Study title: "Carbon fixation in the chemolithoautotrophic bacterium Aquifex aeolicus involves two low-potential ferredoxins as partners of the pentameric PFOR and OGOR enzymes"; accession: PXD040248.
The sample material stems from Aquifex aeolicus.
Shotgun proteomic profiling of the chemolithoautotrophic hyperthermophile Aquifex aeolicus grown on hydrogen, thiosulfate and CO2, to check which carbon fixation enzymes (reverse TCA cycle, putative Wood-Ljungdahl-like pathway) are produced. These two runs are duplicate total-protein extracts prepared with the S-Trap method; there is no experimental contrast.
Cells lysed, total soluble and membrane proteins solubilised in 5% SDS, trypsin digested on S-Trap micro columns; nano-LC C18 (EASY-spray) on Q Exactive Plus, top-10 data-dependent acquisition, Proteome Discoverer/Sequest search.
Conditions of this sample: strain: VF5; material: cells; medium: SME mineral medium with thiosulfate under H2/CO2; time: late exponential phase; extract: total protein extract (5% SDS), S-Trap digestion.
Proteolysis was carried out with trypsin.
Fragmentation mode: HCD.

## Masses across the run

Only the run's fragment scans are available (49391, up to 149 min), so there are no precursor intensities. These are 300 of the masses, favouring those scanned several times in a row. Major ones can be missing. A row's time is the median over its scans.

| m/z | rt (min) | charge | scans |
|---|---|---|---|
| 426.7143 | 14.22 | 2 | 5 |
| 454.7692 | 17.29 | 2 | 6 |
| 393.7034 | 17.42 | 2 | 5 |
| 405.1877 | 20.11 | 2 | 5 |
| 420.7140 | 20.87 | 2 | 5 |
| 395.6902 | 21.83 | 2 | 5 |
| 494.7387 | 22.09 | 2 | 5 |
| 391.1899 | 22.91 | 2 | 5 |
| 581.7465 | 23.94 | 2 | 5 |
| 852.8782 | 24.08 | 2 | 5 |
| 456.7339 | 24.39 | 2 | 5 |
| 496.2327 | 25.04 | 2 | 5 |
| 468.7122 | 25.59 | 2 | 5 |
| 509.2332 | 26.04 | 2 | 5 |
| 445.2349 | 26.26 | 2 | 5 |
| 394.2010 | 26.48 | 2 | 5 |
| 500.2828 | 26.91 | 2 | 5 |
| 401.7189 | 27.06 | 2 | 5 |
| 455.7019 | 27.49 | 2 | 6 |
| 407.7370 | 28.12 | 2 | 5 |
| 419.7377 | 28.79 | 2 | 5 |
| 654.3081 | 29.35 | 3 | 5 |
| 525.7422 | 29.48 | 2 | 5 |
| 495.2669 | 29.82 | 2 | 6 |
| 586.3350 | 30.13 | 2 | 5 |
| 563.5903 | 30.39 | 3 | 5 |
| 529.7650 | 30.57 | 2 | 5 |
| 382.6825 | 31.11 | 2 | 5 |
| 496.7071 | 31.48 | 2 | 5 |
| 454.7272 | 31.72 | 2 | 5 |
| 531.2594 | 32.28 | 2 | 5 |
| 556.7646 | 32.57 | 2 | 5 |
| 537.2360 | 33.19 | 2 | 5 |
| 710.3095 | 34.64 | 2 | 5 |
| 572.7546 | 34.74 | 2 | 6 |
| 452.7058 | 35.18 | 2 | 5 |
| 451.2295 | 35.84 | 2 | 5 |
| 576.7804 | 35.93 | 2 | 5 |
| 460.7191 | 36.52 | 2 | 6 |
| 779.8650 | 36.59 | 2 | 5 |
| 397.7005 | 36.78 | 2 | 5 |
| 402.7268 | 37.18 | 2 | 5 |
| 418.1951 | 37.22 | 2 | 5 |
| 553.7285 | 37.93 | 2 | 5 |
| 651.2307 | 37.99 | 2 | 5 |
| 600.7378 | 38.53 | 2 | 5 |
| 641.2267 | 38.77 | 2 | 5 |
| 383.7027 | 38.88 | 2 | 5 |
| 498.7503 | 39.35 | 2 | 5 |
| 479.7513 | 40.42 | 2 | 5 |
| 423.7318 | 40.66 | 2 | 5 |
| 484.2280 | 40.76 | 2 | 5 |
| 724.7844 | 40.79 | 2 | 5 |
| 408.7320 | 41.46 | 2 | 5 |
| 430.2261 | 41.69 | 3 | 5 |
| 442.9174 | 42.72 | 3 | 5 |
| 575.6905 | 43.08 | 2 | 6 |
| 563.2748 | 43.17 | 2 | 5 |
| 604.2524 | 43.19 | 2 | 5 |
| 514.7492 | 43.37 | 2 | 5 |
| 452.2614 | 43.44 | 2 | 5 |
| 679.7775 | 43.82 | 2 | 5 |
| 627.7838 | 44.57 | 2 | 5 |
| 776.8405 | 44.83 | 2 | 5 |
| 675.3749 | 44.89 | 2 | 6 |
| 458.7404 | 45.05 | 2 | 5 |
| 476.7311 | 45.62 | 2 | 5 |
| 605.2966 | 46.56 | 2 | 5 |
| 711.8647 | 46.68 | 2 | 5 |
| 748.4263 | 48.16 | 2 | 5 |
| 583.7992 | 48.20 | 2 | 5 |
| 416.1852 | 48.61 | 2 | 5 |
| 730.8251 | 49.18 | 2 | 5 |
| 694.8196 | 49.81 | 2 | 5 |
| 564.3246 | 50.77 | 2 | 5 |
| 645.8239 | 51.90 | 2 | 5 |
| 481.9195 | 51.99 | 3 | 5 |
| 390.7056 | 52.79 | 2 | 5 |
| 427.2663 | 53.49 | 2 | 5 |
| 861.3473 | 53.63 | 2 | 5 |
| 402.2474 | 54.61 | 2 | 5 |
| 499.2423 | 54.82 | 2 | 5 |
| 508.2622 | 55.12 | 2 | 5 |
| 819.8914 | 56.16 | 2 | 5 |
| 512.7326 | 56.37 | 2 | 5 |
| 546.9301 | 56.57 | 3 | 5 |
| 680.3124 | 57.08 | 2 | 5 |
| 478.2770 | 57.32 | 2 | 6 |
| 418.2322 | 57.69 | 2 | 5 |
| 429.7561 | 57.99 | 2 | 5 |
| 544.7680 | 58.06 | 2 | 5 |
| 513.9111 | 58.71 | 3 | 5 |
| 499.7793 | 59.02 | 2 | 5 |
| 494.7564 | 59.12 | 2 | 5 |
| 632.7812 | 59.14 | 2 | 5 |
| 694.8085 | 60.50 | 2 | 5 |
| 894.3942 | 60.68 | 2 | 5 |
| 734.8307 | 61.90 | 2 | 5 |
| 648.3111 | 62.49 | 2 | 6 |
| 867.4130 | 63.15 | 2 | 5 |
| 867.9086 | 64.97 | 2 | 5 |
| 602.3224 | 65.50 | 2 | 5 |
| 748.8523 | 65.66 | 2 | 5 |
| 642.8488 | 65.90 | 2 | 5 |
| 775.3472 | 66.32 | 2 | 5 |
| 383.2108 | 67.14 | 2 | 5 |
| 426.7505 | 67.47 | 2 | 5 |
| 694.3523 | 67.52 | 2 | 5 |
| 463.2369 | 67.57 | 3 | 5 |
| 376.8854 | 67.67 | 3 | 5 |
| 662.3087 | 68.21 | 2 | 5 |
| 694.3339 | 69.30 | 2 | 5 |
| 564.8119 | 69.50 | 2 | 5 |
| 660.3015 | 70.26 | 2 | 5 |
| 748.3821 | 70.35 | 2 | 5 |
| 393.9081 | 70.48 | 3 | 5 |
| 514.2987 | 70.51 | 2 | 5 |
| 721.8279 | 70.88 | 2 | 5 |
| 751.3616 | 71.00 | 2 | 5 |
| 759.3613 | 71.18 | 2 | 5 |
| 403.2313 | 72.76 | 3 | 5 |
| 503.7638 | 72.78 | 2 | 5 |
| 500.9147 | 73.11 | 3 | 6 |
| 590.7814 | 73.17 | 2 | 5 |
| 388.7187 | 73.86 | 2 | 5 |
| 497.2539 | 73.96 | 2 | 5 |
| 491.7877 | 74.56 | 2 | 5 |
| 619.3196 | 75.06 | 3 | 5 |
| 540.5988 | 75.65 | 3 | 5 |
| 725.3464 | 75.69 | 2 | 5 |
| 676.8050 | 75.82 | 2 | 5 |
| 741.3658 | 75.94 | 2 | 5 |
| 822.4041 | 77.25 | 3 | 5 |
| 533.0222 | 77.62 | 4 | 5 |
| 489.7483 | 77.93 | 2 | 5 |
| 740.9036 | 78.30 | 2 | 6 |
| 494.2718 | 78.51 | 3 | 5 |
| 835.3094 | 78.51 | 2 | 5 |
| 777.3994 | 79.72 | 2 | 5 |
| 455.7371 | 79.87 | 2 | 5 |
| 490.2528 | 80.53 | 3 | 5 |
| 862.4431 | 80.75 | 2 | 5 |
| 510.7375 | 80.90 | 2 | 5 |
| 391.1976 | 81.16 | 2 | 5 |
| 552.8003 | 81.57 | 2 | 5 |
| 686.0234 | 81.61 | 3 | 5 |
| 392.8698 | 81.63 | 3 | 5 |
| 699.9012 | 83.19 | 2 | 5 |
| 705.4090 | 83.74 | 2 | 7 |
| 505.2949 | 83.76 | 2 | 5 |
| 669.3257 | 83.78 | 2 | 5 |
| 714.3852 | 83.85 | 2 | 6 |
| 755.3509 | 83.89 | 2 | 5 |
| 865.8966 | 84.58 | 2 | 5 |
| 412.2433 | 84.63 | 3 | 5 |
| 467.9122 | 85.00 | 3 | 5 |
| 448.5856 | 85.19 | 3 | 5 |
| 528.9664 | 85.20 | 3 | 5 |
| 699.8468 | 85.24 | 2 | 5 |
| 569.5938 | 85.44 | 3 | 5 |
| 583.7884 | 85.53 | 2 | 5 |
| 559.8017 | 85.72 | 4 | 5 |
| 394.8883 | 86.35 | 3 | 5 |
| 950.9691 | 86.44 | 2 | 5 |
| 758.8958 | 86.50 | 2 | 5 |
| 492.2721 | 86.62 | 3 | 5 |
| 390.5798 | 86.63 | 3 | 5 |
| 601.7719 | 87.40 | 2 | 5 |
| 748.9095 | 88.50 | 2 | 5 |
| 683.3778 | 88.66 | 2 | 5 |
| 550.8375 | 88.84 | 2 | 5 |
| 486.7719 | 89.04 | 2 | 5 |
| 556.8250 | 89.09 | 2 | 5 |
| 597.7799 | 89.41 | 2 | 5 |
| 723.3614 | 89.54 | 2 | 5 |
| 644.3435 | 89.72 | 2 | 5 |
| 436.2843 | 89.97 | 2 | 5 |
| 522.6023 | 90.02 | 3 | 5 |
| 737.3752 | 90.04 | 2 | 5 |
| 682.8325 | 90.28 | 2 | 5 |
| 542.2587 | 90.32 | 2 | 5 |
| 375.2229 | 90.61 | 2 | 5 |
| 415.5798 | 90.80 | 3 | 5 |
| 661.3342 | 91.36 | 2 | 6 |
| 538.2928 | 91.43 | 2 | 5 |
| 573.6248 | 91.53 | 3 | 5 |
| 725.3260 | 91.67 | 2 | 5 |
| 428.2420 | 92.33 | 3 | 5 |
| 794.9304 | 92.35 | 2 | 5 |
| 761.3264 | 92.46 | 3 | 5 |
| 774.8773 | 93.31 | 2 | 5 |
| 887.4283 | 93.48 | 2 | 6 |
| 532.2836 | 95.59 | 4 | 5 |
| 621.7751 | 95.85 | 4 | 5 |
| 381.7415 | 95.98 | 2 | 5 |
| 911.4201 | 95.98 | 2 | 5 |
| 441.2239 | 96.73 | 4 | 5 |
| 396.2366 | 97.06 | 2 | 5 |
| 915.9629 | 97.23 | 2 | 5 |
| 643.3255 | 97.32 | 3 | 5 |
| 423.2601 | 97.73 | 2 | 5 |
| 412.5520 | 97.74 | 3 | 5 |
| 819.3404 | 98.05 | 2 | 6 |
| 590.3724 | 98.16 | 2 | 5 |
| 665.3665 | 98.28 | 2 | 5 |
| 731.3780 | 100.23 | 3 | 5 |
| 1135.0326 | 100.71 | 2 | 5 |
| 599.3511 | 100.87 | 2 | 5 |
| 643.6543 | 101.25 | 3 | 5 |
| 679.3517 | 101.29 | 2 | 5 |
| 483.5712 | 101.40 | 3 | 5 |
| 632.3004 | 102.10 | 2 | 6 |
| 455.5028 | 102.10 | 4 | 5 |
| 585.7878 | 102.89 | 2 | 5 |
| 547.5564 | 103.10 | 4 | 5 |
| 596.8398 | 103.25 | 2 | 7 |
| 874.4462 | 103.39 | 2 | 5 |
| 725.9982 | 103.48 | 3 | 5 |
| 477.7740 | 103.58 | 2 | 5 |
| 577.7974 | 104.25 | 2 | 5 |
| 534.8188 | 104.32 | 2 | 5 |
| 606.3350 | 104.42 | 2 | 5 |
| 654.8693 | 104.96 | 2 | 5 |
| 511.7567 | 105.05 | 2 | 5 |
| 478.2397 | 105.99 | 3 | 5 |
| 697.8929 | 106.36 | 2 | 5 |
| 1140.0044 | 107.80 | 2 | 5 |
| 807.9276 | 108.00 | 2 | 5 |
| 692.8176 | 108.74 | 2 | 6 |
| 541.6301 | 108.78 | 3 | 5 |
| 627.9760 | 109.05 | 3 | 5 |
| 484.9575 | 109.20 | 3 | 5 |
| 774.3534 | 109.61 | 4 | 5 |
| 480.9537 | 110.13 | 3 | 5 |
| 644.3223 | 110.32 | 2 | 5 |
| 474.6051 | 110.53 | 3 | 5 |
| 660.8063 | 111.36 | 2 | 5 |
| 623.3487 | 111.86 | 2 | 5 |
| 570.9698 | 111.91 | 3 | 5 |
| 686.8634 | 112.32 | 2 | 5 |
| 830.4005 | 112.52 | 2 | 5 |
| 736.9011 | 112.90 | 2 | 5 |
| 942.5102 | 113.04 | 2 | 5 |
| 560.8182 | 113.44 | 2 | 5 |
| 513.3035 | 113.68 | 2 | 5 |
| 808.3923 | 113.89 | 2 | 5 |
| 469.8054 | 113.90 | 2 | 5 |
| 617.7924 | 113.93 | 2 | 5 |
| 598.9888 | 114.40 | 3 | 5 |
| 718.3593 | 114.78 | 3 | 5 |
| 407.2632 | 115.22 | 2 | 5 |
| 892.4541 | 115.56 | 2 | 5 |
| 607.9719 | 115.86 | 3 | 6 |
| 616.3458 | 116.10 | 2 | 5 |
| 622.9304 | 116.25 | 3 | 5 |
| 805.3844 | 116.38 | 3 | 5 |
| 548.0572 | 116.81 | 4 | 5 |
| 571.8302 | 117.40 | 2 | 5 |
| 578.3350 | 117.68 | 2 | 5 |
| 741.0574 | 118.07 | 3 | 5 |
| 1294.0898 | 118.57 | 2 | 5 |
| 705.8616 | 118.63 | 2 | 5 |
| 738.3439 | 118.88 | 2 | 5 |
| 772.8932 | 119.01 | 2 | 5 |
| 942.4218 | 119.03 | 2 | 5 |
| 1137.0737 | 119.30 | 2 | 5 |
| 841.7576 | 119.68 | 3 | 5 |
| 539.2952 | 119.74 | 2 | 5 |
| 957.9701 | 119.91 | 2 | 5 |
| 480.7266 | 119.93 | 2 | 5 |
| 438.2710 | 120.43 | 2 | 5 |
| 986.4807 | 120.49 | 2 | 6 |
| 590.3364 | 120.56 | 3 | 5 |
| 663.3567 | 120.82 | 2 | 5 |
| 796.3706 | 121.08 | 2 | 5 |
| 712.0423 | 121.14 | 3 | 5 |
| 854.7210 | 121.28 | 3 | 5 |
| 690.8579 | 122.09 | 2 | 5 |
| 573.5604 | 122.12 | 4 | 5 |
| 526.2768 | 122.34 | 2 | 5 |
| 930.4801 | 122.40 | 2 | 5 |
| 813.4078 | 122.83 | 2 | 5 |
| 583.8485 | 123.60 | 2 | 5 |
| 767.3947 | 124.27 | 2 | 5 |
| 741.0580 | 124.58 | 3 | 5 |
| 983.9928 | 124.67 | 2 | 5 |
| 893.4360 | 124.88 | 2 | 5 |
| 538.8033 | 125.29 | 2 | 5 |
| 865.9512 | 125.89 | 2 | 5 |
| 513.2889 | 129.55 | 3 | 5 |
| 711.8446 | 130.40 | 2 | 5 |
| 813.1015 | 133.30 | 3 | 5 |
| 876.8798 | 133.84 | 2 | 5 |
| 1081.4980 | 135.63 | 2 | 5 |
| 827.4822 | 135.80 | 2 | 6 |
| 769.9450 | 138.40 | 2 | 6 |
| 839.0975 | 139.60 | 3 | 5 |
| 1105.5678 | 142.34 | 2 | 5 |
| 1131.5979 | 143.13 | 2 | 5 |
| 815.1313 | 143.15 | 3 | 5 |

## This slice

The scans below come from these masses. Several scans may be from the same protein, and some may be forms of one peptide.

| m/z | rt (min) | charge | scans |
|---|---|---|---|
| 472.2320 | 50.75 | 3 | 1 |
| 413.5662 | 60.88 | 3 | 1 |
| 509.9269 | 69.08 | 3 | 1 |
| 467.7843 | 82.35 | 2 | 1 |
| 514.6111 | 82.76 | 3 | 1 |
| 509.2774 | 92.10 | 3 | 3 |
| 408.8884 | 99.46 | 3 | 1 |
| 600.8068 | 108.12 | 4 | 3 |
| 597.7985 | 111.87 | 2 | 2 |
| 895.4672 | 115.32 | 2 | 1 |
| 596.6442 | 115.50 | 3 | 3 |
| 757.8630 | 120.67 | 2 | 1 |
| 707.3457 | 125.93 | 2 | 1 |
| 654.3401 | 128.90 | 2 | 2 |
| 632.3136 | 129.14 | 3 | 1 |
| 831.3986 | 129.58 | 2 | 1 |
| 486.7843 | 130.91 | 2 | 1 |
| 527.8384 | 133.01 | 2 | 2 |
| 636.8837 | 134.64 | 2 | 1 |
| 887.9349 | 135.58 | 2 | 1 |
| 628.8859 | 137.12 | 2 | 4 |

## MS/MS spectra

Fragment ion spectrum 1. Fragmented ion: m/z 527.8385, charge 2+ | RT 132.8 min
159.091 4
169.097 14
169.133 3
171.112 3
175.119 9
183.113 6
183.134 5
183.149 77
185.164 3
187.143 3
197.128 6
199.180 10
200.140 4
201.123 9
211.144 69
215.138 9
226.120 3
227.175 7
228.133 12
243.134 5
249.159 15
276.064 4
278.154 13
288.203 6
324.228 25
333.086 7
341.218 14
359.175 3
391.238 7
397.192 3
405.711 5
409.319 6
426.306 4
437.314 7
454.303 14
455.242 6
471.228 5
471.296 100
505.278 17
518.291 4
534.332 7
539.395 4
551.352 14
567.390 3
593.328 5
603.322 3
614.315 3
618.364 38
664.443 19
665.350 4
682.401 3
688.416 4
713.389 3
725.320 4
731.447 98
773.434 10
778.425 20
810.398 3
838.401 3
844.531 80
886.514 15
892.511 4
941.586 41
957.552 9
Sequence: IPLLINIMK
Confidence: very high
Next best: none found
Protein: Pyruvate carboxylase n-terminal domain (pycB, O67483)
Peak identities:
m/z 183.149: a2
m/z 199.180: int. LL-CO
m/z 200.140: int. IN-CO
m/z 211.144: b2
m/z 227.175: int. LL
m/z 228.133: int. IN
m/z 278.154: y2
m/z 324.228: b3
m/z 341.218: int. LIN
m/z 359.175: int. NIM
m/z 391.238: y3
m/z 409.319: a4
m/z 437.314: b4
m/z 454.303: int. LLIN
m/z 471.296: y8^2
m/z 505.278: y4
m/z 551.352: int. PLLIN
m/z 618.364: y5
m/z 664.443: b6
m/z 731.447: y6
m/z 844.531: y7
m/z 941.586: y8

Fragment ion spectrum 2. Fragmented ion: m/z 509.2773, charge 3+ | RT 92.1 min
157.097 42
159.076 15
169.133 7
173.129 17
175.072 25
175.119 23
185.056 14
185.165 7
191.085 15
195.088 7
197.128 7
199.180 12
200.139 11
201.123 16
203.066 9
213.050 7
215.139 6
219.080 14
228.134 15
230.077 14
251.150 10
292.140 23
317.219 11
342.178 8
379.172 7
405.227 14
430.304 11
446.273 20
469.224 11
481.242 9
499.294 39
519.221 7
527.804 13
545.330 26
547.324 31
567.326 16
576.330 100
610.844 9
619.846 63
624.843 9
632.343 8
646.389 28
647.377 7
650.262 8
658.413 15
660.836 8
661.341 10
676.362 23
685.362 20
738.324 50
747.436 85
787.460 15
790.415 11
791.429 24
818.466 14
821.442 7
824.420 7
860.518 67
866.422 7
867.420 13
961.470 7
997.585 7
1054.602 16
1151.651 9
Sequence: GVMSPGHLTVTSALR
Confidence: very high
Next best: none found
Protein: GTP cyclohydrolase 1 (folE, O66603)
Peak identities:
m/z 157.097: b2
m/z 159.076: int. SA
m/z 173.129: int. TV-CO
m/z 175.119: y1
m/z 191.085: int. MS-CO
m/z 195.088: int. GH
m/z 197.128: int. LT-H2O
m/z 201.123: int. TV
m/z 215.139: int. LT
m/z 219.080: int. MS
m/z 251.150: int. HL
m/z 292.140: int. PGH
m/z 379.172: int. SPGH
m/z 405.227: int. PGHL
m/z 446.273: y4
m/z 499.294: y9^2
m/z 527.804: y10^2
m/z 547.324: y5
m/z 567.326: y11-H2O^2
m/z 576.330: y11^2
m/z 610.844: y12-H2O^2
m/z 619.846: y12^2
m/z 646.389: y6
m/z 676.362: b14^2
m/z 685.362: y13^2
m/z 747.436: y7
m/z 860.518: y8
m/z 997.585: y9
m/z 1054.602: y10
m/z 1151.651: y11

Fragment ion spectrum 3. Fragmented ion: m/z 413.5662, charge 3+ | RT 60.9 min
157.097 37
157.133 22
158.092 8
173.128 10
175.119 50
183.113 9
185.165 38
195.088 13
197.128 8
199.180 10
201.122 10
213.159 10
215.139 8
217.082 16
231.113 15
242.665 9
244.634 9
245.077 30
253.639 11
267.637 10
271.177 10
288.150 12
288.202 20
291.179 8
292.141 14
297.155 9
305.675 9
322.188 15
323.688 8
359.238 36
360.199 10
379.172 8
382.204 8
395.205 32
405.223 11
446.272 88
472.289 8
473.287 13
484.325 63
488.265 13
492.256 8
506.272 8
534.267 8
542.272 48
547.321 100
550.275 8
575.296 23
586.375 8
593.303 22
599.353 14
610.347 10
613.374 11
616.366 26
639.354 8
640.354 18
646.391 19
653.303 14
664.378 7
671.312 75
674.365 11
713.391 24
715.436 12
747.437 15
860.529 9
Against scan 2, the neutral mass is about 287.13 Da lighter. The peaks in common include scan 2's y1, y4, y5, y6, y7 and y8.
Sequence: SPGHLTVTSALR
Confidence: very high
Next best: none found
Protein: GTP cyclohydrolase 1 (folE, O66603)
Peak identities:
m/z 157.097: a2
m/z 158.092: y1-NH3
m/z 175.119: y1
m/z 271.177: y2-NH3
m/z 288.150: b6-H2O^2
m/z 288.202: y2
m/z 292.141: int. PGH
m/z 297.155: b6^2
m/z 359.238: y3
m/z 379.172: b4
m/z 405.223: int. PGHL
m/z 446.272: y4
m/z 492.256: b5
m/z 506.272: int. PGHLT
m/z 547.321: y5
m/z 575.296: b6-H2O
m/z 593.303: b6
m/z 646.391: y6
m/z 674.365: b7-H2O
m/z 747.437: y7
m/z 860.529: y8

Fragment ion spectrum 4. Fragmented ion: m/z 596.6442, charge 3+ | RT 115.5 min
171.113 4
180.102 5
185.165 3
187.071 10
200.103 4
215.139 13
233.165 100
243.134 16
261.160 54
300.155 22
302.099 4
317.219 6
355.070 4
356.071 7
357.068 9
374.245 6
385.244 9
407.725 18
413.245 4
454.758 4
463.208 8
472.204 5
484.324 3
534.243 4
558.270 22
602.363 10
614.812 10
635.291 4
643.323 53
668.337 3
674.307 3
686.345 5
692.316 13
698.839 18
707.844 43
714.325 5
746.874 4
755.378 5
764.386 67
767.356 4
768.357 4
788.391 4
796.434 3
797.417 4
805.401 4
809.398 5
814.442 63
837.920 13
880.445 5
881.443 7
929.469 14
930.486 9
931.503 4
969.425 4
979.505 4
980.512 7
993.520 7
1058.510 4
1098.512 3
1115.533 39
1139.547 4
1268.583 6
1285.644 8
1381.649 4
Sequence: LFLEGIGEDPDREGLK
Confidence: very high
Next best: none found
Protein: GTP cyclohydrolase 1 (folE, O66603)
Peak identities:
m/z 171.113: int. GI
m/z 187.071: int. EG
m/z 215.139: int. LE-CO
m/z 233.165: a2
m/z 243.134: int. LE
m/z 261.160: b2
m/z 300.155: int. LEG
m/z 302.099: int. GED
m/z 317.219: y3
m/z 374.245: b3
m/z 407.725: y7^2
m/z 558.270: y10^2
m/z 602.363: y5
m/z 614.812: y11^2
m/z 643.323: y12^2
m/z 668.337: int. PDREGL
m/z 698.839: y13-H2O^2
m/z 707.844: y13^2
m/z 755.378: y14-H2O^2
m/z 764.386: y14^2
m/z 796.434: y7-H2O
m/z 797.417: y7-NH3
m/z 814.442: y7
m/z 837.920: y15^2
m/z 929.469: y8
m/z 1058.510: y9
m/z 1098.512: y10-NH3
m/z 1115.533: y10
m/z 1285.644: y12

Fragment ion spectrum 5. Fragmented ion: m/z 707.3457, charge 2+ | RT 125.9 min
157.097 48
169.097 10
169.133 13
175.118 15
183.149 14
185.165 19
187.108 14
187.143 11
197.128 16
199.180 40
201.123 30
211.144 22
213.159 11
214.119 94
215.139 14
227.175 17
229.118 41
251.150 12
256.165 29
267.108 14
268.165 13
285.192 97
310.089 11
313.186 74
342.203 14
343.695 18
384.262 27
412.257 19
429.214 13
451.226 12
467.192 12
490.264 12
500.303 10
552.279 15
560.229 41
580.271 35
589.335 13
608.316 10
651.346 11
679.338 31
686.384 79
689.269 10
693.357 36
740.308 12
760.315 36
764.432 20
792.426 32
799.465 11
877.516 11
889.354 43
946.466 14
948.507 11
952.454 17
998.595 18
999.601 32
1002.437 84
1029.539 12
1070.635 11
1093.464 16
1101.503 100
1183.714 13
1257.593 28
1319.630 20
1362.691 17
Sequence: GVGVVIEAEHLC[Carbamidomethyl]M
Confidence: very high
Next best: none found
Protein: GTP cyclohydrolase 1 (folE, O66603)
Peak identities:
m/z 157.097: b2
m/z 214.119: b3
m/z 256.165: int. VGV
m/z 285.192: a4
m/z 310.089: y2
m/z 313.186: b4
m/z 342.203: int. VIE
m/z 384.262: a5
m/z 412.257: b5
m/z 451.226: int. AEHL
m/z 560.229: y4
m/z 689.269: y5
m/z 760.315: y6
m/z 889.354: y7
m/z 1002.437: y8
m/z 1101.503: y9
m/z 1257.593: y11

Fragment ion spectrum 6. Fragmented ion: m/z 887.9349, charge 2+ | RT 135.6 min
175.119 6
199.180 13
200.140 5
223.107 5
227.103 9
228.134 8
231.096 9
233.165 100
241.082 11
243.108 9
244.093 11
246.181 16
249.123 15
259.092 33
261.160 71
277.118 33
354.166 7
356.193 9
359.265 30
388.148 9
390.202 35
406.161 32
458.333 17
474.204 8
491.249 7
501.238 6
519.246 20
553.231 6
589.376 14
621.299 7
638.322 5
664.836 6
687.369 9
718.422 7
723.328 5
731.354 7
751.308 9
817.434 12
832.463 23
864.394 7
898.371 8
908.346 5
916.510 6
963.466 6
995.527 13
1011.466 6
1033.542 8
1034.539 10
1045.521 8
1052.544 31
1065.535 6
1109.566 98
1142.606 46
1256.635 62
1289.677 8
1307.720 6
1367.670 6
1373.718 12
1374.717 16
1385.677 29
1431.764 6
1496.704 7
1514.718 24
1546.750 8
Sequence: LFEEFGGYNEMVLVK
Confidence: high
Next best: none found
Protein: GTP cyclohydrolase 1 (folE, O66603)
Peak identities:
m/z 231.096: int. EE-CO
m/z 233.165: a2
m/z 241.082: int. EE-H2O
m/z 244.093: int. NE
m/z 246.181: y2
m/z 249.123: int. FE-CO
m/z 259.092: int. EE
m/z 261.160: b2
m/z 277.118: int. FE
m/z 359.265: y3
m/z 388.148: int. FEE-H2O
m/z 390.202: b3
m/z 406.161: int. FEE
m/z 458.333: y4
m/z 474.204: int. NEMV
m/z 491.249: a4
m/z 501.238: b4-H2O
m/z 519.246: b4
m/z 553.231: int. FEEF
m/z 589.376: y5
m/z 718.422: y6
m/z 723.328: b6
m/z 832.463: y7
m/z 995.527: y8
m/z 1034.539: y9-H2O
m/z 1052.544: y9
m/z 1109.566: y10
m/z 1256.635: y11
m/z 1367.670: y12-H2O
m/z 1385.677: y12
m/z 1496.704: y13-H2O
m/z 1514.718: y13

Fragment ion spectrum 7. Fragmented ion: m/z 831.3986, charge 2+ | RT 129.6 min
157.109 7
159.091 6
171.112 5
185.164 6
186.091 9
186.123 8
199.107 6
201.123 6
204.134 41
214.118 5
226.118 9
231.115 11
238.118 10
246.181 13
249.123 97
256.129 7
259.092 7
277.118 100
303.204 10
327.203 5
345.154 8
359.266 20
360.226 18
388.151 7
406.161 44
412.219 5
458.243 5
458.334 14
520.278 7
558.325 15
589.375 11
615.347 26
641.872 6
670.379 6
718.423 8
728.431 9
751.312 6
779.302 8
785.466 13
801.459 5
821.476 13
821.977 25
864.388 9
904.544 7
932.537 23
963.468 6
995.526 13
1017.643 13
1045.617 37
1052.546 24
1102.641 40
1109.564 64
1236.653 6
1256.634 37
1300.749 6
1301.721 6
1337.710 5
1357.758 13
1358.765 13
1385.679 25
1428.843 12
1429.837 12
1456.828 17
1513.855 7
Against scan 6, this peptide measures about 113.07 Da lighter. The peaks in common include that scan's y4, y5, y6, y8, y9, y10, y11 and y12.
Sequence: FEEFGGYNEMVLVK
Confidence: very high
Next best: none found
Protein: GTP cyclohydrolase 1 (folE, O66603)
Peak identities:
m/z 231.115: int. MV
m/z 246.181: y2
m/z 249.123: a2
m/z 259.092: int. EE
m/z 277.118: b2
m/z 359.266: y3
m/z 388.151: b3-H2O
m/z 406.161: b3
m/z 458.334: y4
m/z 589.375: y5
m/z 718.423: y6
m/z 995.526: y8
m/z 1052.546: y9
m/z 1109.564: y10
m/z 1256.634: y11
m/z 1385.679: y12

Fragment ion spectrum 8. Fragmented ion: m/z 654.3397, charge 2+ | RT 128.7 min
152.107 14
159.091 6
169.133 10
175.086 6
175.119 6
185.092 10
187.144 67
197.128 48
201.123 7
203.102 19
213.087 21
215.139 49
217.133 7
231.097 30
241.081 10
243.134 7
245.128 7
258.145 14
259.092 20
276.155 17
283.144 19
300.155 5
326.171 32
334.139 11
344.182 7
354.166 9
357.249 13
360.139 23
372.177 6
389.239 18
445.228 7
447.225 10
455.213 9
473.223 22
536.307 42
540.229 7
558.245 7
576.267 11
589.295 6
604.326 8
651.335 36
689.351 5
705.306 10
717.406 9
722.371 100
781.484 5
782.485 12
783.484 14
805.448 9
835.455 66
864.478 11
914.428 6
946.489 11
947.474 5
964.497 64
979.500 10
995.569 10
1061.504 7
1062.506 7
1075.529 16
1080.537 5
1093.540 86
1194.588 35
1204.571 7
Sequence: LTEEIADFLEK
Confidence: very high
Next best: none found
Protein: GTP cyclohydrolase 1 (folE, O66603)
Peak identities:
m/z 187.144: a2
m/z 197.128: b2-H2O
m/z 203.102: int. TE-CO
m/z 213.087: int. TE-H2O
m/z 215.139: b2
m/z 231.097: int. TE
m/z 241.081: int. EE-H2O
m/z 243.134: int. EI
m/z 258.145: y2-H2O
m/z 259.092: int. EE
m/z 276.155: y2
m/z 300.155: int. IAD
m/z 326.171: y5^2
m/z 334.139: int. ADF
m/z 344.182: b3
m/z 354.166: int. EEI-H2O
m/z 360.139: int. TEE
m/z 372.177: int. EEI
m/z 389.239: y3
m/z 445.228: a4
m/z 447.225: int. IADF
m/z 455.213: b4-H2O
m/z 473.223: b4
m/z 536.307: y4
m/z 651.335: y5
m/z 722.371: y6
m/z 835.455: y7
m/z 946.489: y8-H2O
m/z 947.474: y8-NH3
m/z 964.497: y8
m/z 1075.529: y9-H2O
m/z 1093.540: y9
m/z 1194.588: y10

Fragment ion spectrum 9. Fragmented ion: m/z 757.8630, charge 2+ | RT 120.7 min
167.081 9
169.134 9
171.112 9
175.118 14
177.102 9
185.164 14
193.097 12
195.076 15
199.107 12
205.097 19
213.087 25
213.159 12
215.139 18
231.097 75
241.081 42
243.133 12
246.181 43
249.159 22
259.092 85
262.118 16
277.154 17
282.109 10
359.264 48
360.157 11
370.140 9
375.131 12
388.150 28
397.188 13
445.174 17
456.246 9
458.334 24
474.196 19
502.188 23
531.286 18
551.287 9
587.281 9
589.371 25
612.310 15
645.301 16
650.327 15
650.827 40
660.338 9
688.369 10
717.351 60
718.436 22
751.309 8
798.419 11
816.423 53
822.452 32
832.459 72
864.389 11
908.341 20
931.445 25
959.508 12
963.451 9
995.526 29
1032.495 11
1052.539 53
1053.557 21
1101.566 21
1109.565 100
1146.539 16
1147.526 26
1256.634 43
Against scan 7, the neutral mass is about 147.07 Da lighter. Shared peaks include that scan's y2, y3, y4, y5, y8, y9, y10 and y11. Moved by the same mass: scan 7's b3 to 259.092 (b2 here).
Sequence: EEFGGYNEMVLVK
Confidence: very high
Next best: none found
Protein: GTP cyclohydrolase 1 (folE, O66603)
Peak identities:
m/z 177.102: int. FG-CO
m/z 185.164: int. VL-CO
m/z 205.097: int. FG
m/z 213.159: int. VL
m/z 231.097: a2
m/z 241.081: b2-H2O
m/z 246.181: y2
m/z 259.092: b2
m/z 262.118: int. FGG
m/z 359.264: y3
m/z 360.157: int. EMV
m/z 375.131: int. NEM
m/z 388.150: b3-H2O
m/z 445.174: b4-H2O
m/z 458.334: y4
m/z 502.188: b5-H2O
m/z 589.371: y5
m/z 832.459: y7
m/z 908.341: b8-H2O
m/z 995.526: y8
m/z 1052.539: y9
m/z 1109.565: y10
m/z 1256.634: y11

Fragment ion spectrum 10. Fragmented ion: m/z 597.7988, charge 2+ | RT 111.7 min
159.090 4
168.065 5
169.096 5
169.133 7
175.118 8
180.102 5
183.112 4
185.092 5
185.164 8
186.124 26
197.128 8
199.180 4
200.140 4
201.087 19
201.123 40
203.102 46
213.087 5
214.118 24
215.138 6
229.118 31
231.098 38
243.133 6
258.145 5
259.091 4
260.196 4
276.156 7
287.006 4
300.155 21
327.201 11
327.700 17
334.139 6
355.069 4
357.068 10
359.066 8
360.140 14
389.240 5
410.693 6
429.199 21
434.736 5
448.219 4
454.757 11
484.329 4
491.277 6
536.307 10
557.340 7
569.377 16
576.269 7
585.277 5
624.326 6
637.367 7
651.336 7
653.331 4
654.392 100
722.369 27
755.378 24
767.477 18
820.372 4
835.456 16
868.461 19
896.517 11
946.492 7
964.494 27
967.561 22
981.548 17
Relative to scan 8, this peptide measures about 113.08 Da lighter. Recurring here: scan 8's y2, y3, y4, y5, y6, y7 and y8. Moved by the same mass: scan 8's b3 to 231.098 (b2 here), b4 to 360.140 (b3 here).
Sequence: TEEIADFLEK
Confidence: very high
Next best: none found
Protein: GTP cyclohydrolase 1 (folE, O66603)
Peak identities:
m/z 203.102: a2
m/z 213.087: b2-H2O
m/z 231.098: b2
m/z 258.145: y2-H2O
m/z 276.156: y2
m/z 300.155: int. IAD
m/z 334.139: int. ADF
m/z 360.140: b3
m/z 389.240: y3
m/z 429.199: int. EIAD
m/z 536.307: y4
m/z 651.336: y5
m/z 722.369: y6
m/z 835.456: y7
m/z 946.492: y8-H2O
m/z 964.494: y8

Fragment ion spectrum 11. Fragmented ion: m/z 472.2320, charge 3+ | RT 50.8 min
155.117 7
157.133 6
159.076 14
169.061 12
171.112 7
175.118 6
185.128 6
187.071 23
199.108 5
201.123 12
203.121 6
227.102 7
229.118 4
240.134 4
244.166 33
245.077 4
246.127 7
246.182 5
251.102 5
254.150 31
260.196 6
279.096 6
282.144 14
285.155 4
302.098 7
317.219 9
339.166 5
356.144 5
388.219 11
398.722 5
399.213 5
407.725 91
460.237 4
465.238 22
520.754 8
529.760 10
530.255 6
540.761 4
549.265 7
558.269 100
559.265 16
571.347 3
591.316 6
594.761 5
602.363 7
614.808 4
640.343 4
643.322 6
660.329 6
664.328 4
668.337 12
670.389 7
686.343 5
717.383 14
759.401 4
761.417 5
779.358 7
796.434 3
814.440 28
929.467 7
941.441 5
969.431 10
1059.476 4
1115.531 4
Against scan 4, this peptide measures about 373.24 Da lighter. Shared peaks include scan 4's y5, y7, y7^2, y8, y10, y10^2, y11^2 and y12^2.
Sequence: EGIGEDPDREGLK
Confidence: very high
Next best: none found
Protein: GTP cyclohydrolase 1 (folE, O66603)
Peak identities:
m/z 159.076: a2
m/z 169.061: b2-H2O
m/z 171.112: int. GI
m/z 187.071: b2
m/z 245.077: int. ED
m/z 260.196: y2
m/z 282.144: b3-H2O
m/z 302.098: int. GED
m/z 317.219: y3
m/z 339.166: b4-H2O
m/z 398.722: y7-H2O^2
m/z 399.213: y7-NH3^2
m/z 407.725: y7^2
m/z 465.238: y8^2
m/z 520.754: y9-H2O^2
m/z 529.760: y9^2
m/z 549.265: y10-H2O^2
m/z 558.269: y10^2
m/z 602.363: y5
m/z 614.808: y11^2
m/z 643.322: y12^2
m/z 668.337: int. PDREGL
m/z 717.383: y6
m/z 796.434: y7-H2O
m/z 814.440: y7
m/z 929.467: y8
m/z 969.431: b9
m/z 1115.531: y10

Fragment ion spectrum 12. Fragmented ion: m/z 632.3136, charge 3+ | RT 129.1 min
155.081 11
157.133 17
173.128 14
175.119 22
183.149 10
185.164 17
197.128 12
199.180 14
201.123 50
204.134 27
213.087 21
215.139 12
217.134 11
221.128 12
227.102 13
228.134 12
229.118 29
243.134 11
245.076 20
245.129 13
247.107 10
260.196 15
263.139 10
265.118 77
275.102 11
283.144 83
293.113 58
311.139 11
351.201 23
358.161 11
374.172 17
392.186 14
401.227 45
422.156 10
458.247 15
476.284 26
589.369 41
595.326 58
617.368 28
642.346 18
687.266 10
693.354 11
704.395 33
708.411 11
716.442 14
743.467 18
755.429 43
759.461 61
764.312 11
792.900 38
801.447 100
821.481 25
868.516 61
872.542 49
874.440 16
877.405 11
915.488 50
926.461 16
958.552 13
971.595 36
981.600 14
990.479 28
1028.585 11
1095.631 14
Sequence: FYSLC[Carbamidomethyl]EHHLLPFFGK
Confidence: very high
Next best: none found
Protein: GTP cyclohydrolase 1 (folE, O66603)
Peak identities:
m/z 204.134: y2
m/z 283.144: a2
m/z 311.139: b2
m/z 351.201: y3
m/z 595.326: y5
m/z 708.411: y6
m/z 792.900: y13^2
m/z 821.481: y7
m/z 874.440: y14^2
m/z 958.552: y8
m/z 1095.631: y9

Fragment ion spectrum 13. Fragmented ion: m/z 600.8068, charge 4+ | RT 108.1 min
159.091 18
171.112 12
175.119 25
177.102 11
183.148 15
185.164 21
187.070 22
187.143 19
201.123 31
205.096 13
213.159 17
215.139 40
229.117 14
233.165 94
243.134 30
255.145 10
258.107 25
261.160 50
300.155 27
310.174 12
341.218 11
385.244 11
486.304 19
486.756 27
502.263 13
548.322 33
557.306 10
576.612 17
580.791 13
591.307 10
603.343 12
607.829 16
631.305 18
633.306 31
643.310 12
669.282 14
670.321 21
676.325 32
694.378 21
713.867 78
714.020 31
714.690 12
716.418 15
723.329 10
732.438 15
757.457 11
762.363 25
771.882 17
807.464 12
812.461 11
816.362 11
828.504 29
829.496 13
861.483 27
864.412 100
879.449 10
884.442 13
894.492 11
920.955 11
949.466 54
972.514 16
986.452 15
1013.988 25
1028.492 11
Compared with scan 4, this peptide measures about 612.29 Da heavier. The peaks in common include scan 4's b2. Moved by the same mass, divided by the ion's charge: that scan's y7^2 to 713.867 (y12^2 here), y10^2 to 864.412 (y15^2 here), y11^2 to 920.955 (y16^2 here), y12^2 to 949.466 (y17^2 here), y13^2 to 1013.988 (y18^2 here).
Sequence: LFLEGIGEDPDREGLKETPER
Confidence: very high
Next best: none found
Protein: GTP cyclohydrolase 1 (folE, O66603)
Peak identities:
m/z 171.112: int. GI
m/z 175.119: y1
m/z 187.070: int. EG
m/z 215.139: int. LE-CO
m/z 233.165: a2
m/z 243.134: int. LE
m/z 261.160: b2
m/z 300.155: int. LEG
m/z 502.263: y4
m/z 576.612: y15^3
m/z 607.829: y10^2
m/z 631.305: y5
m/z 676.325: y18^3
m/z 713.867: y12^2
m/z 714.020: y19^3
m/z 864.412: y15^2
m/z 920.955: y16^2
m/z 949.466: y17^2
m/z 1013.988: y18^2

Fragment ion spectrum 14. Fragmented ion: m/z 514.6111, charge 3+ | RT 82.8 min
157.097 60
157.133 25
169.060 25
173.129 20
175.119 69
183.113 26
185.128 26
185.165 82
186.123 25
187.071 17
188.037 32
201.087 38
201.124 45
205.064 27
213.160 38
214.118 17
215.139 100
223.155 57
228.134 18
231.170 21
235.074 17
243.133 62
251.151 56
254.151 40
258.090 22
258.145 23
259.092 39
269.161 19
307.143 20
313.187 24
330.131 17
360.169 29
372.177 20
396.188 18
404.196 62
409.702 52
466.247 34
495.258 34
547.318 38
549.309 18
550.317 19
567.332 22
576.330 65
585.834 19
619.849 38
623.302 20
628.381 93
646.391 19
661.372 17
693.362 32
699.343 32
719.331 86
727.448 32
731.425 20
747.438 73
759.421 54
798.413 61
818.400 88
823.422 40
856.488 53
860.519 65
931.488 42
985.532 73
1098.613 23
Relative to scan 2, this peptide measures about 16.00 Da heavier. Recurring here: scan 2's b2, y1, y5, y6, y7, y8, y11^2 and y12^2. Moved by the same mass, divided by the ion's charge: scan 2's y13^2 to 693.362.
Sequence: GVM[Oxidation]SPGHLTVTSALR
Confidence: high
Next best: none found
Protein: GTP cyclohydrolase 1 (folE, O66603)
Peak identities:
m/z 157.097: b2
m/z 175.119: y1
m/z 547.318: y5
m/z 567.332: y11-H2O^2
m/z 576.330: y11^2
m/z 619.849: y12^2
m/z 628.381: y6-H2O
m/z 646.391: y6
m/z 693.362: y13^2
m/z 747.438: y7
m/z 860.519: y8
Likely also present: IEEALEEVPRVEK [z=3] - b2 243.133, b3 372.177, y6 727.448, y7 856.488, y8 985.532, y9 1098.613

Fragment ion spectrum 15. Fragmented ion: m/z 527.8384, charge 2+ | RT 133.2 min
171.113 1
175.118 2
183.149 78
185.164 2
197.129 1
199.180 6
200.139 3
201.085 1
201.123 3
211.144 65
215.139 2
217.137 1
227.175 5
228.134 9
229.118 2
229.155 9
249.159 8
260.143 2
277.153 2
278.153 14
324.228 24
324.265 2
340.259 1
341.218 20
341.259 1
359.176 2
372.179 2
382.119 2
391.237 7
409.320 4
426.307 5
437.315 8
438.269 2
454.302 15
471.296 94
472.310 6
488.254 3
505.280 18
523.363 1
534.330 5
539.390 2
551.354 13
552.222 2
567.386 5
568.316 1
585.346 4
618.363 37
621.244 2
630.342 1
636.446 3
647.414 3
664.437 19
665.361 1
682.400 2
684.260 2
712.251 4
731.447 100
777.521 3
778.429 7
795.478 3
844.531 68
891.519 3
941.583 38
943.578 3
Same precursor as scan 1 and at about the same time. Shared peaks include that scan's y2, y3, y4, y5, y6, y7, y8 and y8^2.
Sequence: IPLLINIMK
Confidence: very high
Next best: none found
Protein: Pyruvate carboxylase n-terminal domain (pycB, O67483)
Peak identities:
m/z 183.149: a2
m/z 199.180: int. LL-CO
m/z 200.139: int. IN-CO
m/z 211.144: b2
m/z 227.175: int. LL
m/z 228.134: int. IN
m/z 260.143: y2-H2O
m/z 278.153: y2
m/z 324.228: b3
m/z 340.259: int. LLI
m/z 341.218: int. LIN
m/z 359.176: int. NIM
m/z 391.237: y3
m/z 437.315: b4
m/z 454.302: int. LLIN
m/z 471.296: y8^2
m/z 488.254: y4-NH3
m/z 505.280: y4
m/z 551.354: int. PLLIN
m/z 618.363: y5
m/z 636.446: a6
m/z 647.414: b6-NH3
m/z 664.437: b6
m/z 731.447: y6
m/z 777.521: b7
m/z 844.531: y7
m/z 941.583: y8

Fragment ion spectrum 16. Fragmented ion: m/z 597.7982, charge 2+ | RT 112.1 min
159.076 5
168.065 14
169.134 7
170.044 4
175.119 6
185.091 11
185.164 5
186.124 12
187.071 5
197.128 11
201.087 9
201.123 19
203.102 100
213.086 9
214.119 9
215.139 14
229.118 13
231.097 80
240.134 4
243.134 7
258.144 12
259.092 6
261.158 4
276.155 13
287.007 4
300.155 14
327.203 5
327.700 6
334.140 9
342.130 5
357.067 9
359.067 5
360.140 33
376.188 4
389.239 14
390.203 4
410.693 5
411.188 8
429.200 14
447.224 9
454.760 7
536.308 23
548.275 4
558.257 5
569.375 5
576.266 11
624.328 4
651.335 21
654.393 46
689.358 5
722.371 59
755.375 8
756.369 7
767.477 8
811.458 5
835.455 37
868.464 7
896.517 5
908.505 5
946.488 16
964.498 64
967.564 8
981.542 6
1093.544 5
Same precursor as scan 10 and at about the same time. Recurring here: that scan's b3, y2, y3, y4, y5, y6, y7 and y8.
Sequence: TEEIADFLEK
Confidence: very high
Next best: none found
Protein: GTP cyclohydrolase 1 (folE, O66603)
Peak identities:
m/z 159.076: int. AD-CO
m/z 187.071: int. AD
m/z 203.102: a2
m/z 213.086: b2-H2O
m/z 215.139: int. EI-CO
m/z 231.097: b2
m/z 243.134: int. EI
m/z 258.144: y2-H2O
m/z 259.092: int. EE
m/z 261.158: int. FL
m/z 276.155: y2
m/z 300.155: int. IAD
m/z 334.140: int. ADF
m/z 342.130: b3-H2O
m/z 360.140: b3
m/z 376.188: int. DFL
m/z 389.239: y3
m/z 390.203: int. FLE
m/z 429.200: int. EIAD
m/z 447.224: int. IADF
m/z 536.308: y4
m/z 651.335: y5
m/z 722.371: y6
m/z 835.455: y7
m/z 946.488: y8-H2O
m/z 964.498: y8
m/z 1093.544: y9

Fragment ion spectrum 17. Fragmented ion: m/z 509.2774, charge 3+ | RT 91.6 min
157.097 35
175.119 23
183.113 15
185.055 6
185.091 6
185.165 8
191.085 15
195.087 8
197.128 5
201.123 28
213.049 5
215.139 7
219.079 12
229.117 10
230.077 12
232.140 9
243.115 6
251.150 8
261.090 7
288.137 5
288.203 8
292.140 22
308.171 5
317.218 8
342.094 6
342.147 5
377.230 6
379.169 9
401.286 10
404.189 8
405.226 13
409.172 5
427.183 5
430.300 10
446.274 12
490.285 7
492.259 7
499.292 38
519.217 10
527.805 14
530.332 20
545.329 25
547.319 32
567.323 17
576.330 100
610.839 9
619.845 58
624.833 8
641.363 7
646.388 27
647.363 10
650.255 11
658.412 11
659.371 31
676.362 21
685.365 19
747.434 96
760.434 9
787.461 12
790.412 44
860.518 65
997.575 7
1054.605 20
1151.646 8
Same precursor as scan 2. Recurring here: scan 2's y9, y9^2, y10, y10^2, y11, y11^2, y12^2 and y13^2.
Sequence: GVMSPGHLTVTSALR
Confidence: very high
Next best: none found
Protein: GTP cyclohydrolase 1 (folE, O66603)
Peak identities:
m/z 157.097: b2
m/z 175.119: y1
m/z 183.113: int. TV-H2O
m/z 185.091: int. SP
m/z 191.085: int. MS-CO
m/z 195.087: int. GH
m/z 197.128: int. LT-H2O
m/z 201.123: int. TV
m/z 215.139: int. LT
m/z 219.079: int. MS
m/z 251.150: int. HL
m/z 288.137: b3
m/z 288.203: y2
m/z 292.140: int. PGH
m/z 308.171: int. GHL
m/z 379.169: int. SPGH
m/z 405.226: int. PGHL
m/z 446.274: y4
m/z 490.285: y9-H2O^2
m/z 499.292: y9^2
m/z 527.805: y10^2
m/z 547.319: y5
m/z 567.323: y11-H2O^2
m/z 576.330: y11^2
m/z 610.839: y12-H2O^2
m/z 619.845: y12^2
m/z 646.388: y6
m/z 685.365: y13^2
m/z 747.434: y7
m/z 860.518: y8
m/z 997.575: y9
m/z 1054.605: y10
m/z 1151.646: y11

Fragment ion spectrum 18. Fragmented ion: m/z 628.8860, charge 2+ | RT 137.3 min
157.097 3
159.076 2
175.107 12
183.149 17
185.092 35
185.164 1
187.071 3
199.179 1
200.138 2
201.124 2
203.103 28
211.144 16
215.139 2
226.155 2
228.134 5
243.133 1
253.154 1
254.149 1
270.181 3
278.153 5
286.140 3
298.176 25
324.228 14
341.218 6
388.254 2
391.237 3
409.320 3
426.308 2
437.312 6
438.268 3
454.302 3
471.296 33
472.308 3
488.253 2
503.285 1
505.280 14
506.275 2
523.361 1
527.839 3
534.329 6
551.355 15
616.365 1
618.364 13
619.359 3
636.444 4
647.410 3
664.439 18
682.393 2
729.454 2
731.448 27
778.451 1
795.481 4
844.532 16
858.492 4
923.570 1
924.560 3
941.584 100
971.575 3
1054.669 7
Compared with scan 1, the neutral mass is about 202.10 Da heavier. Recurring here: scan 1's y2, y3, y4, y5, y6, y7, y8 and y8^2.
Sequence: TTIPLLINIMK
Confidence: very high
Next best: none found
Protein: Pyruvate carboxylase n-terminal domain (pycB, O67483)
Peak identities:
m/z 175.107: a2
m/z 183.149: int. IP-CO
m/z 185.092: b2-H2O
m/z 200.138: int. IN-CO
m/z 203.103: b2
m/z 211.144: int. IP
m/z 215.139: int. TI
m/z 228.134: int. IN
m/z 278.153: y2
m/z 298.176: b3-H2O
m/z 324.228: int. IPL
m/z 341.218: int. LIN
m/z 391.237: y3
m/z 437.312: int. IPLL
m/z 454.302: int. LLIN
m/z 471.296: y8^2
m/z 488.253: y4-NH3
m/z 505.280: y4
m/z 527.839: y9^2
m/z 551.355: int. PLLIN
m/z 618.364: y5
m/z 664.439: int. PLLINI
m/z 731.448: y6
m/z 844.532: y7
m/z 924.560: y8-NH3
m/z 941.584: y8
m/z 1054.669: y9

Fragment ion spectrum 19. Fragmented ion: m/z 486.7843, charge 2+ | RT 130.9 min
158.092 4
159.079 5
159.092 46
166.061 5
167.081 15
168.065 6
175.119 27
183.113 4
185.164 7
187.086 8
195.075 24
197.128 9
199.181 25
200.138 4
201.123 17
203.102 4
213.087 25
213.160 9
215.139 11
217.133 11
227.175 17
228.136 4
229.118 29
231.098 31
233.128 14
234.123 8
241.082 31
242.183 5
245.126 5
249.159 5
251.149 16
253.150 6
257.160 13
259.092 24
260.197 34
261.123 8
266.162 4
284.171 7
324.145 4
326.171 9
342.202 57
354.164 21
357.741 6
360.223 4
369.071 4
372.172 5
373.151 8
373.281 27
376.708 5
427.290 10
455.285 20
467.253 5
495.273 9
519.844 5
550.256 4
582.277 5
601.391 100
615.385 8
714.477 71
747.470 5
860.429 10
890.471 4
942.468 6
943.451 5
Sequence: EELLDLLK
Confidence: high
Next best: none found
Protein: Uncharacterized protein aq_983 (aq_983, O67109)
Peak identities:
m/z 231.098: a2
m/z 241.082: b2-H2O
m/z 242.183: y2-H2O
m/z 259.092: b2
m/z 260.197: y2
m/z 342.202: int. LLD
m/z 354.164: b3-H2O
m/z 357.741: y6^2
m/z 372.172: b3
m/z 373.281: y3
m/z 455.285: int. LLDL
m/z 467.253: b4-H2O
m/z 582.277: b5-H2O
m/z 601.391: y5
m/z 714.477: y6

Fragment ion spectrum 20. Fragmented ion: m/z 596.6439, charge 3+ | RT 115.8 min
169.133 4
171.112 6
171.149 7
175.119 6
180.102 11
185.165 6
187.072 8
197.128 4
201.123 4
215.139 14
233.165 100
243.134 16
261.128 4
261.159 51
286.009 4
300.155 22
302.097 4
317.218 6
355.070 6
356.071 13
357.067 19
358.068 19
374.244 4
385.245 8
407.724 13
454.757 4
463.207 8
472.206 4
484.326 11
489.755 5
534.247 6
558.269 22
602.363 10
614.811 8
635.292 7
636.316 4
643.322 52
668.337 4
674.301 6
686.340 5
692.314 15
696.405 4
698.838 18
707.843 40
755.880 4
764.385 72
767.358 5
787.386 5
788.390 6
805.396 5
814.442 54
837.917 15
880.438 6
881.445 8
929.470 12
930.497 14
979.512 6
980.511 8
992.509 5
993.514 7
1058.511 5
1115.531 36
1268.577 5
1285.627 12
Same precursor as scan 4 and at about the same time. Shared peaks include that scan's y10, y10^2, y11^2, y12, y12^2, y13^2, y14^2 and y15^2.
Sequence: LFLEGIGEDPDREGLK
Confidence: very high
Next best: none found
Protein: GTP cyclohydrolase 1 (folE, O66603)
Peak identities:
m/z 171.112: int. GI
m/z 187.072: int. EG
m/z 215.139: int. LE-CO
m/z 233.165: a2
m/z 243.134: int. LE
m/z 261.159: b2
m/z 300.155: int. LEG
m/z 302.097: int. GED
m/z 317.218: y3
m/z 374.244: b3
m/z 407.724: y7^2
m/z 558.269: y10^2
m/z 602.363: y5
m/z 614.811: y11^2
m/z 643.322: y12^2
m/z 668.337: int. PDREGL
m/z 698.838: y13-H2O^2
m/z 707.843: y13^2
m/z 764.385: y14^2
m/z 814.442: y7
m/z 837.917: y15^2
m/z 929.470: y8
m/z 1058.511: y9
m/z 1115.531: y10
m/z 1285.627: y12

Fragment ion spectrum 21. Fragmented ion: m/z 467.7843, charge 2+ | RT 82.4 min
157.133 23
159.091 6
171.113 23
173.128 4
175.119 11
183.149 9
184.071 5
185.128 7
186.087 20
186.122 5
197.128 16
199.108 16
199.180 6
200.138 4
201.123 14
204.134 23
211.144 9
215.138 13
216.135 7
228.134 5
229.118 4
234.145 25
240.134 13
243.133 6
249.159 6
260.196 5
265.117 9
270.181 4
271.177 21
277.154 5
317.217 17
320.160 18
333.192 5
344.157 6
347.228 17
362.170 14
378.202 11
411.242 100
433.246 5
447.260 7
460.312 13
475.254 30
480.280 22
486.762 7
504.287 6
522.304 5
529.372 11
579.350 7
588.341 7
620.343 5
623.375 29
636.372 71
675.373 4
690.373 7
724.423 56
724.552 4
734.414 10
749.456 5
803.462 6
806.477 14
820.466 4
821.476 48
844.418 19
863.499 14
Sequence: IPTYLISK
Confidence: very high
Next best: none found
Protein: Uncharacterized protein aq_983 (aq_983, O67109)
Peak identities:
m/z 183.149: a2
m/z 211.144: b2
m/z 216.135: y2-H2O
m/z 234.145: y2
m/z 347.228: y3
m/z 362.170: int. PTY
m/z 378.202: int. TYL
m/z 411.242: y7^2
m/z 447.260: a4
m/z 460.312: y4
m/z 475.254: b4
m/z 588.341: b5
m/z 623.375: y5
m/z 675.373: int. PTYLIS
m/z 724.423: y6
m/z 803.462: y7-H2O
m/z 821.476: y7

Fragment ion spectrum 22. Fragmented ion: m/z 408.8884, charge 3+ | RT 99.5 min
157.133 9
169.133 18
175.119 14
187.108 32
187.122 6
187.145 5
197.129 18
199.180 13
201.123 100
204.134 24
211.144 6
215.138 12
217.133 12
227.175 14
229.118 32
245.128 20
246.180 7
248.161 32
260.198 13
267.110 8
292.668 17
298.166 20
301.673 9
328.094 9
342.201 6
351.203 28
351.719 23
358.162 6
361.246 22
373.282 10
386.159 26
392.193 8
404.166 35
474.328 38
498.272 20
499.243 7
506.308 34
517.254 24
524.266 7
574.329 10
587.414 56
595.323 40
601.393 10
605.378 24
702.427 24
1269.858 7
Relative to scan 12, the neutral mass is about 670.28 Da lighter. Recurring here: scan 12's y2, y3 and y5.
Sequence: EHHLLPFFGK
Confidence: very high
Next best: none found
Protein: GTP cyclohydrolase 1 (folE, O66603)
Peak identities:
m/z 187.108: y2-NH3
m/z 204.134: y2
m/z 267.110: b2
m/z 298.166: y5^2
m/z 351.203: y3
m/z 386.159: b3-H2O
m/z 404.166: b3
m/z 498.272: y4
m/z 499.243: b4-H2O
m/z 517.254: b4
m/z 595.323: y5

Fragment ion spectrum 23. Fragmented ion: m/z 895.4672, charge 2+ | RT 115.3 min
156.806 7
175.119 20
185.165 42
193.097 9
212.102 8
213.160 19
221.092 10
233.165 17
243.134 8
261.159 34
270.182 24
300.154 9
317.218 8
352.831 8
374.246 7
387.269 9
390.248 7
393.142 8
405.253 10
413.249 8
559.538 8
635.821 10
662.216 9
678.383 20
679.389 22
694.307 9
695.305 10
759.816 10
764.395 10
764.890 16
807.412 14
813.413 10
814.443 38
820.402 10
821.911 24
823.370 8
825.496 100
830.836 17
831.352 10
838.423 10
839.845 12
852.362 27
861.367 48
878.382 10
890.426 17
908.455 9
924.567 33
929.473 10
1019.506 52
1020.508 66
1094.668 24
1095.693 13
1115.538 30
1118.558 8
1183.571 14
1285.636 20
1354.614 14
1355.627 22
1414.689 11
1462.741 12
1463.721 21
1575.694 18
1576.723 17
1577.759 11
Sequence: LFLEGIGEDPDREGLK selected as M+2
Confidence: high
Next best: none found
Protein: GTP cyclohydrolase 1 (folE, O66603)
Peak identities:
m/z 233.165: a2
m/z 261.159: b2
m/z 317.218: y3
m/z 374.246: b3
m/z 764.395: y14^2
m/z 764.890: y14^2 M+1
m/z 814.443: y7
m/z 929.473: y8
m/z 1115.538: y10
m/z 1285.636: y12
m/z 1414.689: y13

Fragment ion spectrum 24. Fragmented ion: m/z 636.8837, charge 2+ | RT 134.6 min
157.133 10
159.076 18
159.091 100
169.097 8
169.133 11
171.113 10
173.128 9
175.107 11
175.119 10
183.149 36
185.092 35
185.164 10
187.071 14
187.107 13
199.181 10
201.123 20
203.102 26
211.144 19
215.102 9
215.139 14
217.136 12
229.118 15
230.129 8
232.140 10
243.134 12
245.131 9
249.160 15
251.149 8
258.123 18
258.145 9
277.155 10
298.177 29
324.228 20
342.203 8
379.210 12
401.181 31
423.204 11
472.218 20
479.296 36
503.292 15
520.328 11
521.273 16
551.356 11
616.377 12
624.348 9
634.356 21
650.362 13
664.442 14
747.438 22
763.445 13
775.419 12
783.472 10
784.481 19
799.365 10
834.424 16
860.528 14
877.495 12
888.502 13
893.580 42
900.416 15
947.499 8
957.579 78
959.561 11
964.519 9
Compared with scan 18, the neutral mass is about 16.00 Da heavier. Shared peaks include scan 18's b2. Moved by the same mass: scan 18's y4 to 521.273, y5 to 634.356, y6 to 747.438, y7 to 860.528, y8 to 957.579.
Sequence: TTIPLLINIM[Oxidation]K
Confidence: very high
Next best: none found
Protein: Pyruvate carboxylase n-terminal domain (pycB, O67483)
Peak identities:
m/z 175.107: a2
m/z 185.092: b2-H2O
m/z 203.102: b2
m/z 298.177: b3-H2O
m/z 324.228: int. IPL
m/z 479.296: y8^2
m/z 521.273: y4
m/z 551.356: int. PLLIN
m/z 634.356: y5
m/z 664.442: int. PLLINI
m/z 747.438: y6
m/z 860.528: y7
m/z 893.580: y8-CH4SO
m/z 957.579: y8

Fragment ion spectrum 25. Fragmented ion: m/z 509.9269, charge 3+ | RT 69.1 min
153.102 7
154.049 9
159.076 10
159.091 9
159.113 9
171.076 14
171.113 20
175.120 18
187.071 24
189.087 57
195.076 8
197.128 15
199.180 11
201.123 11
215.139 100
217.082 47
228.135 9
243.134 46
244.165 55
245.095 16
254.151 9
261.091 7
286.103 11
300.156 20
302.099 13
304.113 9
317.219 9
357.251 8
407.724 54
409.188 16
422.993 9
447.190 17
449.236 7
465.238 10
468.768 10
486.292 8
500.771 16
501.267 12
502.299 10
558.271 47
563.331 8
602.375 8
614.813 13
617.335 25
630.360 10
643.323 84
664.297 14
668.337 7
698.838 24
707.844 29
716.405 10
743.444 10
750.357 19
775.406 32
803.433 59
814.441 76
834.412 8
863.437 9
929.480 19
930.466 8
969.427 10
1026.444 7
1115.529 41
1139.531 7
Relative to scan 11, the neutral mass is about 113.08 Da heavier. Shared peaks include that scan's y3, y7, y7^2, y8^2, y10, y10^2, y11^2 and y12^2. Shifted by that mass: scan 11's b2 to 300.156 (b3 here).
Sequence: LEGIGEDPDREGLK
Confidence: very high
Next best: none found
Protein: GTP cyclohydrolase 1 (folE, O66603)
Peak identities:
m/z 159.076: int. EG-CO
m/z 159.113: y3^2
m/z 171.113: int. GI
m/z 187.071: int. EG
m/z 215.139: a2
m/z 228.135: int. GIG
m/z 243.134: b2
m/z 300.156: b3
m/z 302.099: int. GED
m/z 317.219: y3
m/z 407.724: y7^2
m/z 465.238: y8^2
m/z 558.271: y10^2
m/z 614.813: y11^2
m/z 643.323: y12^2
m/z 668.337: int. PDREGL
m/z 698.838: y13-H2O^2
m/z 707.844: y13^2
m/z 814.441: y7
m/z 1115.529: y10

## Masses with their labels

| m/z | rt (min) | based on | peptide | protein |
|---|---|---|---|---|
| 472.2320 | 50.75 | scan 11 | EGIGEDPDREGLK | folE |
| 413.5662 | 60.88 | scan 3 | SPGHLTVTSALR | folE |
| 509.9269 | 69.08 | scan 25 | LEGIGEDPDREGLK | folE |
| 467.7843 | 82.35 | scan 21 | IPTYLISK | aq_983 |
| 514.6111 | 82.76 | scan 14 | GVM[Oxidation]SPGHLTVTSALR | folE |
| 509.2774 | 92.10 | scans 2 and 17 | GVMSPGHLTVTSALR | folE |
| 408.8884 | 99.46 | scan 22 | EHHLLPFFGK | folE |
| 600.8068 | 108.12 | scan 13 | LFLEGIGEDPDREGLKETPER | folE |
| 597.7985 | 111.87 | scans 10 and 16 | TEEIADFLEK | folE |
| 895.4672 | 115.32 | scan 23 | LFLEGIGEDPDREGLK selected as M+2 | folE |
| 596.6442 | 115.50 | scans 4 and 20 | LFLEGIGEDPDREGLK | folE |
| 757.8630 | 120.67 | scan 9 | EEFGGYNEMVLVK | folE |
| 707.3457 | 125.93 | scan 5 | GVGVVIEAEHLC[Carbamidomethyl]M | folE |
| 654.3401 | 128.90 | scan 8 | LTEEIADFLEK | folE |
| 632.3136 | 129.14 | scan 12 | FYSLC[Carbamidomethyl]EHHLLPFFGK | folE |
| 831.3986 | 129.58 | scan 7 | FEEFGGYNEMVLVK | folE |
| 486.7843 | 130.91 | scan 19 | EELLDLLK | aq_983 |
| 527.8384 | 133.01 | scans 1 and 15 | IPLLINIMK | pycB |
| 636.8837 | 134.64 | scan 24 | TTIPLLINIM[Oxidation]K | pycB |
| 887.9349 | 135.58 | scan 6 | LFEEFGGYNEMVLVK | folE |
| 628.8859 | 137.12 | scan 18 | TTIPLLINIMK | pycB |

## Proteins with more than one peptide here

- Scans 1, 15, 18 and 24: 2 peptides of Pyruvate carboxylase n-terminal domain (pycB, O67483). These scans cover residues 416-426 of its 472 residues.
- Scans 2, 3, 4, 5, 6, 7, 8, 9, 10, 11, 12, 13, 14, 16, 17, 20, 22, 23 and 25: 14 peptides of GTP cyclohydrolase 1 (folE, O66603). These scans cover residues 14-34, 52-66, 70-84, 118-128, 134-146 and 150-164 of its 184 residues.
- Scans 19 and 21: 2 peptides of Uncharacterized protein aq_983 (aq_983, O67109). These scans cover residues 95-102 and 179-186 of its 292 residues.